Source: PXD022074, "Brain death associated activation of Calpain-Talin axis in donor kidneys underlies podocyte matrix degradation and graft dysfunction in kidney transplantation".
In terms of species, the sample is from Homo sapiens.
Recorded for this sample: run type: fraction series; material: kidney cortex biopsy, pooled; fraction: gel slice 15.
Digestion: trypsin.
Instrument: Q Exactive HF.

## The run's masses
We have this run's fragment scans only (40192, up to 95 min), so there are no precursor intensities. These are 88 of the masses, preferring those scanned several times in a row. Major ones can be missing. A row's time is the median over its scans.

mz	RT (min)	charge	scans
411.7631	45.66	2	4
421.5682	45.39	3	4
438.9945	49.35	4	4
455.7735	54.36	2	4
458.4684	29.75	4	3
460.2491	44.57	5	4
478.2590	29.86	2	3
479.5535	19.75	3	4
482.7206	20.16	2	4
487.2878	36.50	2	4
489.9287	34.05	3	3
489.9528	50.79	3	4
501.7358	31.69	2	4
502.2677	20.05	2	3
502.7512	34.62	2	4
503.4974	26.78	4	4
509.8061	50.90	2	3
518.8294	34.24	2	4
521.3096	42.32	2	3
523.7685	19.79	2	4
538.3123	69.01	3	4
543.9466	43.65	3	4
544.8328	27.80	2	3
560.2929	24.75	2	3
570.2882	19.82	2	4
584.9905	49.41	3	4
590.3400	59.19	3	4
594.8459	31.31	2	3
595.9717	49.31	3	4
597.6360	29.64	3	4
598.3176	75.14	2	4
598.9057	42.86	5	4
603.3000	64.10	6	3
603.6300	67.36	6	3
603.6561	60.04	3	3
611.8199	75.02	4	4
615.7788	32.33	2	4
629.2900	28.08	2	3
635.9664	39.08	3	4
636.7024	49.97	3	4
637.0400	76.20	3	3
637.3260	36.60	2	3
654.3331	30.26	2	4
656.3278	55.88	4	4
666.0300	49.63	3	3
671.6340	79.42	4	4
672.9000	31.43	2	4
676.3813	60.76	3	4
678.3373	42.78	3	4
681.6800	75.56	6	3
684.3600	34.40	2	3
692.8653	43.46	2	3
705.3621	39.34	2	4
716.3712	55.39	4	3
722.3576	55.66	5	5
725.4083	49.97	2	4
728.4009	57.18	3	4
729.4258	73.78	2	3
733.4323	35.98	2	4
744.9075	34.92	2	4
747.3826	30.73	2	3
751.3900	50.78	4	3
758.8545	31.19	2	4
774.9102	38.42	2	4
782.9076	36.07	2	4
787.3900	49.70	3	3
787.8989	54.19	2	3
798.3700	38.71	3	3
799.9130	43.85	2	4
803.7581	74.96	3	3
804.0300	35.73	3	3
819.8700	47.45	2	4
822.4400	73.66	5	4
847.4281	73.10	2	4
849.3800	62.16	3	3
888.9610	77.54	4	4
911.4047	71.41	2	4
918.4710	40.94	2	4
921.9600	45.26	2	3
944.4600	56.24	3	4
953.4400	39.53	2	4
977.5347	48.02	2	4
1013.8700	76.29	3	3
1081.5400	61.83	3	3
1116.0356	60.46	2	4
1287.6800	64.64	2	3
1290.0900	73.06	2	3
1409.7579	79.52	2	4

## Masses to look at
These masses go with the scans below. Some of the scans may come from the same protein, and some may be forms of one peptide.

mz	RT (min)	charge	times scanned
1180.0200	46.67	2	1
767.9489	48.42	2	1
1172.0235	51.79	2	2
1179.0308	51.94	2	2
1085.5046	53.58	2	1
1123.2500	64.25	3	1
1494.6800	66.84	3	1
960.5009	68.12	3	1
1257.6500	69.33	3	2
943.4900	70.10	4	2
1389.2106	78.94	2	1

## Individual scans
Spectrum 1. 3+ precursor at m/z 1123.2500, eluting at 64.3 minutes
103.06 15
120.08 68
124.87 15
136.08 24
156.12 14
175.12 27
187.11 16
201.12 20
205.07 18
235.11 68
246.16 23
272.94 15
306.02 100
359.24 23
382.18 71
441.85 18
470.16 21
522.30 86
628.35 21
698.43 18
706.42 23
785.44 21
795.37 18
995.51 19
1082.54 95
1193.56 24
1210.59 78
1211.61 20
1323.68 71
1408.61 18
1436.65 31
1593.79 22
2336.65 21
Proposed peptide: AALSAGKVSPETVDSVIM(ox)GNVLQSSSDAIYLAR picked at isotope +2
Match confidence: strong
Protein: 3-ketoacyl-CoA thiolase, mitochondrial (ACAA2, P42765)
Assigned peaks: 1082.54 -> y10+ | 522.30 -> y4+ | 1210.59 -> y11+ | 1323.68 -> y12+ | 175.12 -> y1+ | 136.08 -> imm Y | 246.16 -> y2+ | 706.42 -> y6+ | 359.24 -> y3+ | 1593.79 -> y15+ | 785.44 -> b9+ | 201.12 -> int. LS | 995.51 -> y9+ | 205.07 -> int. M(ox)G | 698.43 -> b8+ | 187.11 -> int. VS

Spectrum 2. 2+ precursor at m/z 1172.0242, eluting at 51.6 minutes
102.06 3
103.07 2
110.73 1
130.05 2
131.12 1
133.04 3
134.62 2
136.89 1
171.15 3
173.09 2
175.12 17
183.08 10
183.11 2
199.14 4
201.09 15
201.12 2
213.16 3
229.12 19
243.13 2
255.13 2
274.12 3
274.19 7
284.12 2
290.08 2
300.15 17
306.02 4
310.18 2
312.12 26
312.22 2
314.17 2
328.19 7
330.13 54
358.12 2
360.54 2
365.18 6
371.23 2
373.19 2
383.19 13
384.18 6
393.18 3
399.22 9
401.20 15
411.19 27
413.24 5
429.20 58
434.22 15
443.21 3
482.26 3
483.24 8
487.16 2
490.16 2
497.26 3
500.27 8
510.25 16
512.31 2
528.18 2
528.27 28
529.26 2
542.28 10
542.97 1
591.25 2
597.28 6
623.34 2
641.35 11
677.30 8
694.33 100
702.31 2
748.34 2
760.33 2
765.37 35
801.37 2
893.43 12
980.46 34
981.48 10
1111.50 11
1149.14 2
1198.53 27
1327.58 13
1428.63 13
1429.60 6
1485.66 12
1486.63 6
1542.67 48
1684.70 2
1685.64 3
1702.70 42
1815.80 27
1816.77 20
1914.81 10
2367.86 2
Proposed peptide: EAEVVLC(cam)GGTESMSQAPYC(cam)VR
Match confidence: very strong
Protein: 3-ketoacyl-CoA thiolase, mitochondrial (ACAA2, P42765)
Assigned peaks: 694.33 -> y5+ | 429.20 -> b4+ | 330.13 -> b3+ | 1542.67 -> y14+ | 1702.70 -> y15+ | 765.37 -> y6+ | 980.46 -> y8+ | 528.27 -> b5+ | 1815.80 -> y16+ | 1198.53 -> y10+ | 411.19 -> b4-H2O+ | 312.12 -> b3-H2O+ | 229.12 -> int. EV | 300.15 -> int. AEV | 175.12 -> y1+ | 510.25 -> b5-H2O+ | 434.22 -> y3+ | 401.20 -> a4+ | 201.09 -> b2+ | 1327.58 -> y11+ | 1428.63 -> y12+ | 1485.66 -> y13+ | 893.43 -> y7+ | 1111.50 -> y9+ | 641.35 -> b6+ | 183.08 -> b2-H2O+ | 399.22 -> int. AEVV | 500.27 -> a5+ | 677.30 -> y5-NH3+ | 328.19 -> int. EVV | 274.19 -> y2+ | 597.28 -> y4+ | 199.14 -> int. VV | 102.06 -> a1+ | 213.16 -> int. VL | 274.12 -> int. LC(cam) | 133.04 -> imm C(cam) | 171.15 -> int. VV-CO | 1684.70 -> y15-H2O+ | 623.34 -> b6-H2O+ | 173.09 -> a2+ | 310.18 -> int. EVV-H2O | 748.34 -> y6-NH3+ | 201.12 -> int. EV-CO | 373.19 -> int. VLC(cam) | 591.25 -> y10-NH3++

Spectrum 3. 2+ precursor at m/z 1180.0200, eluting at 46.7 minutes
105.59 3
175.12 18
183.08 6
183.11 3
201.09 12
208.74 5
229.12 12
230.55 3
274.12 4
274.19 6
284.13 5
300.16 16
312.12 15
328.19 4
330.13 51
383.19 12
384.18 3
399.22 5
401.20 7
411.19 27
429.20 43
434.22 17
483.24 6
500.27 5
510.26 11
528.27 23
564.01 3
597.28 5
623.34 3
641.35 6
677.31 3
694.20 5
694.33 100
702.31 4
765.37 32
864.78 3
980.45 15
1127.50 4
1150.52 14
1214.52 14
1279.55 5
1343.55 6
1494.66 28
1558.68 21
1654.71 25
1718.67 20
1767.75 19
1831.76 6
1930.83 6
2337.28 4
Against scan 2, this peptide measures about 15.99 Da heavier. Shared peaks include that scan's b6+, y1+, y2+, y3+, y4+, y5+, y6+ and y8+. Moved by the same mass: that scan's y9+ to 1127.50, y10+ to 1214.52, y14+ to 1558.68, y16+ to 1831.76.
Proposed peptide: EAEVVLC(cam)GGTESM(ox)SQAPYC(cam)VR
Match confidence: very strong
Protein: 3-ketoacyl-CoA thiolase, mitochondrial (ACAA2, P42765)
Assigned peaks: 694.33 -> y5+ | 330.13 -> b3+ | 429.20 -> b4+ | 765.37 -> y6+ | 1494.66 -> y14-CH4SO+ | 411.19 -> b4-H2O+ | 528.27 -> b5+ | 1558.68 -> y14+ | 175.12 -> y1+ | 434.22 -> y3+ | 300.16 -> int. AEV | 980.45 -> y8+ | 312.12 -> b3-H2O+ | 1214.52 -> y10+ | 229.12 -> int. EV | 201.09 -> b2+ | 510.26 -> b5-H2O+ | 401.20 -> a4+ | 1831.76 -> y16+ | 1930.83 -> y17+ | 641.35 -> b6+ | 183.08 -> b2-H2O+ | 274.19 -> y2+ | 399.22 -> int. AEVV | 500.27 -> a5+ | 597.28 -> y4+ | 1127.50 -> y9+ | 328.19 -> int. EVV | 274.12 -> int. LC(cam) | 623.34 -> b6-H2O+ | 677.31 -> y5-NH3+

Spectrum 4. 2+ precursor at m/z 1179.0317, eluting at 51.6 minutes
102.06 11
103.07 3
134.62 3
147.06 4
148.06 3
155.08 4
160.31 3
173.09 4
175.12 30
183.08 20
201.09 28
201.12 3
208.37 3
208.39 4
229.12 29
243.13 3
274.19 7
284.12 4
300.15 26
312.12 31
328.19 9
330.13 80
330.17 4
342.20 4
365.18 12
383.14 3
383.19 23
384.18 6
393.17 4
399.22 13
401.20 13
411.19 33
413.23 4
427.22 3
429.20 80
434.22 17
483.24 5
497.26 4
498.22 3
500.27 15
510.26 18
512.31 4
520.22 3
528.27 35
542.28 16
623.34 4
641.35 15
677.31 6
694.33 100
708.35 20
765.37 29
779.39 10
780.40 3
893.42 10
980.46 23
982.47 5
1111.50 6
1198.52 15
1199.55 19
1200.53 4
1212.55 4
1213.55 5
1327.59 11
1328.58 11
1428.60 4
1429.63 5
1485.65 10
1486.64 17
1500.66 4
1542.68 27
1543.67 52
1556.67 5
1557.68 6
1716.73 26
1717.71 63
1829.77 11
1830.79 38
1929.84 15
Proposed peptide: no peptide assigned

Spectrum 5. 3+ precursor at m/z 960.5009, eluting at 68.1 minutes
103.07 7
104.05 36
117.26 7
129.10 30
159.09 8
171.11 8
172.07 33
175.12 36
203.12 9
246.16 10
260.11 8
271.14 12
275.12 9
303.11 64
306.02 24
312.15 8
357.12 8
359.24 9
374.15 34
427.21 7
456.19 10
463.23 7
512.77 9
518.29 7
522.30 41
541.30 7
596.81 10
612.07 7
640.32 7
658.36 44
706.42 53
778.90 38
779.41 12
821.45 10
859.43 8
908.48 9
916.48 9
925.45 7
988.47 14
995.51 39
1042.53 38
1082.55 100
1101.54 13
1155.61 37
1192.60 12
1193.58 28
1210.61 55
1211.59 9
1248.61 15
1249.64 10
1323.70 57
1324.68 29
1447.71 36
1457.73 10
Proposed peptide: KVSPETVDSVIMGNVLQSSSDAIYLAR
Match confidence: very strong
Protein: 3-ketoacyl-CoA thiolase, mitochondrial (ACAA2, P42765)
Assigned peaks: 1082.55 -> y10+ | 303.11 -> int. MGN | 1323.70 -> y12+ | 1210.61 -> y11+ | 706.42 -> y6+ | 522.30 -> y4+ | 995.51 -> y9+ | 1042.53 -> b10+ | 778.90 -> b15++ | 1155.61 -> b11+ | 175.12 -> y1+ | 104.05 -> imm M | 172.07 -> int. GN | 1193.58 -> y11-NH3+ | 271.14 -> int. GNV | 1192.60 -> y11-H2O+ | 596.81 -> y11-H2O++ | 821.45 -> y7+ | 246.16 -> y2+ | 1457.73 -> b14+ | 359.24 -> y3+ | 512.77 -> b10-H2O++ | 908.48 -> y8+ | 925.45 -> b9-H2O+ | 463.23 -> b9-H2O++ | 541.30 -> b5+

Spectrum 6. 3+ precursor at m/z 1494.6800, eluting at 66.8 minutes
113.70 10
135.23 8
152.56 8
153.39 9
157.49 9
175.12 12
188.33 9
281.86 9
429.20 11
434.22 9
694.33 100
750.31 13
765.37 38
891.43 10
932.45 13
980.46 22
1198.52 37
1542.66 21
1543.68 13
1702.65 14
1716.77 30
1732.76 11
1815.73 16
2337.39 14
Proposed peptide: LC(cam)GSGFQSIVN(deam)GC(cam)QEIC(cam)VKEAEVVLC(cam)GGTESMSQAPYC(cam)VR picked at isotope +1
Match confidence: weak
Also possible: LC(cam)GSGFQSIVNGC(cam)QEIC(cam)VKEAEVVLC(cam)GGTESMSQAPYC(cam)VR picked at isotope +2 (very weak)
Protein: 3-ketoacyl-CoA thiolase, mitochondrial (ACAA2, P42765), if the peptide is right
Assigned peaks, assuming the first: 694.33 -> y5+ | 765.37 -> y6+ | 1198.52 -> y10+ | 1716.77 -> y30++ | 980.46 -> y8+ | 1542.66 -> y14+ | 175.12 -> y1+ | 429.20 -> int. EAEV | 434.22 -> y3+

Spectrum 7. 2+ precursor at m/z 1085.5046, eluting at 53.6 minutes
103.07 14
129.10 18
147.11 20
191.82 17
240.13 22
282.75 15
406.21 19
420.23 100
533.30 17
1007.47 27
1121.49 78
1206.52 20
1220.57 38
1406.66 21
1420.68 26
Proposed peptide: LC(cam)GSGFQSIVNGC(cam)QEIC(pam)VK
Match confidence: weak
Protein: 3-ketoacyl-CoA thiolase, mitochondrial (ACAA2, P42765), if the peptide is right
Assigned peaks: 420.23 -> y3+ | 1121.49 -> y9+ | 1220.57 -> b12+ | 1007.47 -> y8+ | 1420.68 -> y12+ | 147.11 -> y1+ | 129.10 -> y1-H2O+ | 533.30 -> y4+

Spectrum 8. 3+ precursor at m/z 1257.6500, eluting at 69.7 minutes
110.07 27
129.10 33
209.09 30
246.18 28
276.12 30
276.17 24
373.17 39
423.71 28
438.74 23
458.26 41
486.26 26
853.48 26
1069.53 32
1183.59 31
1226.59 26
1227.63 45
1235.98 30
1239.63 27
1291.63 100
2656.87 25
Proposed peptide: LGSDIKLEDSLWVSLTDQHVQLPMAM(ox)TAENLAVK picked at isotope +2
Match confidence: very weak
Also possible: LGSDIKLEDSLWVSLTDQHVQLPM(ox)AMTAENLAVK picked at isotope +2 (very weak)
Protein: 3-ketoacyl-CoA thiolase, mitochondrial (ACAA2, P42765), if the peptide is right
Assigned peaks, assuming the first: 1291.63 -> y12+ | 1227.63 -> y12-CH4SO+ | 373.17 -> b4+ | 129.10 -> y1-H2O+ | 1069.53 -> b19++ | 246.18 -> y2+ | 110.07 -> imm H | 1239.63 -> b22++ | 486.26 -> b5+

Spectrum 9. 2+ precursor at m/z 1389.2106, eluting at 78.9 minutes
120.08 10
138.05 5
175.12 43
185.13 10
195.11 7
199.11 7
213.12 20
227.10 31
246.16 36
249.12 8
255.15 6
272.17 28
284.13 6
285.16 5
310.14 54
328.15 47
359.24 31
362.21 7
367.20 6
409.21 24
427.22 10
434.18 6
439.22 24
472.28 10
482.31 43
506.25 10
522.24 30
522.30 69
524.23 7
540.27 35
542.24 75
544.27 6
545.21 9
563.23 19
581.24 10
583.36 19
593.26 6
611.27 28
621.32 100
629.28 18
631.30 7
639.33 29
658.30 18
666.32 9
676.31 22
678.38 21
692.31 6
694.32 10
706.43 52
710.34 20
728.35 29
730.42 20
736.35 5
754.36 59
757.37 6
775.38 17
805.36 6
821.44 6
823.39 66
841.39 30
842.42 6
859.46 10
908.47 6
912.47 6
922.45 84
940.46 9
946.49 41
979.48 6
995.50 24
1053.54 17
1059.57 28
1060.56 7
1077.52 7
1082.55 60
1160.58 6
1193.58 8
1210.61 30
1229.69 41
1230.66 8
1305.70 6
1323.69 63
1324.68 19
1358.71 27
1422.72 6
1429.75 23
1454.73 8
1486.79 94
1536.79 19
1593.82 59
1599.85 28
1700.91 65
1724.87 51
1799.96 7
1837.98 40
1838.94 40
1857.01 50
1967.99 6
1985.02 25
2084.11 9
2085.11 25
Compared with scan 5, the neutral mass is about 102.07 Da lighter. Recurring here: that scan's y4+, y6+, y7+, y8+, y9+, y10+, y11+ and y12+. Moved by the same mass: scan 5's b5+ to 439.22 (b4+ here), b10+ to 940.46 (b9+ here), b11+ to 1053.54 (b10+ here).
Proposed peptide: (+26)-VSPETVDSVIMGNVLQSSSDAIYLAR
Match confidence: strong
Protein: 3-ketoacyl-CoA thiolase, mitochondrial (ACAA2, P42765)
Assigned peaks: 621.32 -> b6-H2O+ | 922.45 -> b9-H2O+ | 542.24 -> int. PETVD | 522.30 -> y4+ | 823.39 -> b8-H2O+ | 1323.69 -> y12+ | 1082.55 -> y10+ | 754.36 -> b7+ | 1593.82 -> y15+ | 310.14 -> int. PET-H2O | 706.43 -> y6+ | 1724.87 -> y16+ | 328.15 -> int. PET | 175.12 -> y1+ | 1837.98 -> y17+ | 246.16 -> y2+ | 540.27 -> b5+ | 359.24 -> y3+ | 227.10 -> int. PE | 841.39 -> b8+ | 1210.61 -> y11+ | 639.33 -> b6+ | 995.50 -> y9+ | 439.22 -> b4+ | 213.12 -> b2+ | 1536.79 -> y14+ | 629.28 -> int. PETVDS | 1053.54 -> b10+ | 427.22 -> int. PETV | 185.13 -> a2+ | 940.46 -> b9+ | 1454.73 -> b14+ | 1193.58 -> y11-NH3+ | 199.11 -> int. PE-CO | 195.11 -> b2-H2O+ | 908.47 -> y8+ | 912.47 -> a9+ | 1305.70 -> y12-H2O+ | 821.44 -> y7+ | 736.35 -> b7-H2O+

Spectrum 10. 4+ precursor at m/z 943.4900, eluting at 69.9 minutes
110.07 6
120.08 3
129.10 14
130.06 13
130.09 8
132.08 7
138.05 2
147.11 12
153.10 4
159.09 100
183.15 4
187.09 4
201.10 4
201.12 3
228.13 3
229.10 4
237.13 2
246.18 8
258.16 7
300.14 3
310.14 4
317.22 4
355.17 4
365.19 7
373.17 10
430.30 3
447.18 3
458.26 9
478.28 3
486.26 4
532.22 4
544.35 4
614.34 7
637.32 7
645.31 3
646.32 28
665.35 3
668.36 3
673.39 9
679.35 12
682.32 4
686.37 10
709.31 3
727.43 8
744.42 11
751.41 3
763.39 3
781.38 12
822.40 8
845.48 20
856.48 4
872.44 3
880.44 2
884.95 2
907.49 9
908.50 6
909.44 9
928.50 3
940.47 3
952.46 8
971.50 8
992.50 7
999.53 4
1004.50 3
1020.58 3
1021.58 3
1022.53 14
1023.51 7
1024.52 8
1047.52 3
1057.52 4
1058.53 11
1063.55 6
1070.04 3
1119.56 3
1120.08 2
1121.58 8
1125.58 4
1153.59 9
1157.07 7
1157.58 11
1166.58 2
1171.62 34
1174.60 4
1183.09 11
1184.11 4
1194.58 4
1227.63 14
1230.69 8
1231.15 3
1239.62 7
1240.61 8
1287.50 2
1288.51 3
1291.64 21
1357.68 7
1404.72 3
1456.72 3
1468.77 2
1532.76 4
Proposed peptide: LGSDIKLEDSLWVSLTDQHVQLPMAM(ox)TAENLAVK picked at isotope +2
Match confidence: strong
Also possible: LGSDIKLEDSLWVSLTDQ(deam)HVQLPMAM(ox)TAENLAVK picked at isotope +1 (very weak)
Protein: 3-ketoacyl-CoA thiolase, mitochondrial (ACAA2, P42765)
Assigned peaks, assuming the first: 159.09 -> imm W | 1171.62 -> b11+ | 646.32 -> y12++ | 1291.64 -> y12+ | 845.48 -> y8+ | 1227.63 -> y12-CH4SO+ | 129.10 -> y1-H2O+ | 147.11 -> y1+ | 679.35 -> b12++ | 1157.58 -> y21++ iso1 | 1058.53 -> b10+ | 744.42 -> y7+ | 1183.09 -> b21++ | 373.17 -> b4+ | 458.26 -> a5+ | 1153.59 -> b11-H2O+ | 673.39 -> y6+ | 246.18 -> y2+ | 727.43 -> b7+ | 971.50 -> b9+ | 130.09 -> y1-NH3+ | 992.50 -> y9+ | 1357.68 -> b12+ | 1157.07 -> y21++ | 614.34 -> b6+ | 365.19 -> int. QHV | 637.32 -> y12-H2O++ | 110.07 -> imm H | 1063.55 -> y10+ | 544.35 -> y5+ | 486.26 -> b5+ | 317.22 -> y3+ | 856.48 -> b8+ | 229.10 -> int. PM | 153.10 -> b2-H2O+ | 1532.76 -> y14+ | 1174.60 -> b21-NH3++ | 1194.58 -> y11+ | 201.10 -> int. PM-CO | 1404.72 -> y13+ | 300.14 -> int. PMA | 430.30 -> y4+ | 940.47 -> y17-NH3++ | 763.39 -> b14-H2O++ | 228.13 -> int. VQ | 478.28 -> int. HVQL | 201.12 -> int. SL | 1231.15 -> b22-NH3++ | 884.95 -> y16++ | 237.13 -> int. HV

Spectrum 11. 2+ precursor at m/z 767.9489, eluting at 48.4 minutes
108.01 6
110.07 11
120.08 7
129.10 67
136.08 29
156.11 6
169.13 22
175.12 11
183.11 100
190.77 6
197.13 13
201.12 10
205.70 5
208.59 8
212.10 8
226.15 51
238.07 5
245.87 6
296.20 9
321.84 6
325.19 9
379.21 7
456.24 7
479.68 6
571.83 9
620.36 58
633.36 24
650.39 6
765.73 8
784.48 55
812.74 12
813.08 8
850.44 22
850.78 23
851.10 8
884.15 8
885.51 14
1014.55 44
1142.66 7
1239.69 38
Proposed peptide: (+26)-VGIPKETPALTINR
Match confidence: strong
Protein: 3-ketoacyl-CoA thiolase, mitochondrial (ACAA2, P42765)
Assigned peaks: 183.11 -> b2+ | 620.36 -> y11++ | 784.48 -> y7+ | 226.15 -> int. PK | 1014.55 -> y9+ | 1239.69 -> y11+ | 633.36 -> b6-NH3+ | 885.51 -> y8+ | 175.12 -> y1+ | 296.20 -> b3+ | 571.83 -> y10++ | 1142.66 -> y10+ | 650.39 -> b6+

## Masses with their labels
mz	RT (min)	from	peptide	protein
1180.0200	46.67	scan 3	EAEVVLC(cam)GGTESM(ox)SQAPYC(cam)VR	ACAA2
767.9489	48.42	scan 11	(+26)-VGIPKETPALTINR	ACAA2
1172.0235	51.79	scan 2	EAEVVLC(cam)GGTESMSQAPYC(cam)VR	ACAA2
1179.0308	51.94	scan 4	unassigned	-
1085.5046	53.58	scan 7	LC(cam)GSGFQSIVNGC(cam)QEIC(pam)VK (only a guess)	ACAA2, if the peptide is right
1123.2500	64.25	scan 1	AALSAGKVSPETVDSVIM(ox)GNVLQSSSDAIYLAR picked at isotope +2	ACAA2
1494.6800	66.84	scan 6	LC(cam)GSGFQSIVN(deam)GC(cam)QEIC(cam)VKEAEVVLC(cam)GGTESMSQAPYC(cam)VR picked at isotope +1 (only a guess)	ACAA2, if the peptide is right
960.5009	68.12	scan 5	KVSPETVDSVIMGNVLQSSSDAIYLAR	ACAA2
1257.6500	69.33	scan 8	LGSDIKLEDSLWVSLTDQHVQLPMAM(ox)TAENLAVK picked at isotope +2 (only a guess)	ACAA2, if the peptide is right
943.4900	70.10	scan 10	LGSDIKLEDSLWVSLTDQHVQLPMAM(ox)TAENLAVK picked at isotope +2	ACAA2
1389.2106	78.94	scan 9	(+26)-VSPETVDSVIMGNVLQSSSDAIYLAR	ACAA2

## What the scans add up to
- Scans 1, 2, 3, 5, 9, 10 and 11: 6 peptides of 3-ketoacyl-CoA thiolase, mitochondrial (ACAA2, P42765). These scans cover residues 39-71, 77-90, 110-130 and 138-171 of its 397 residues. Scans 6, 7 and 8 may belong here too.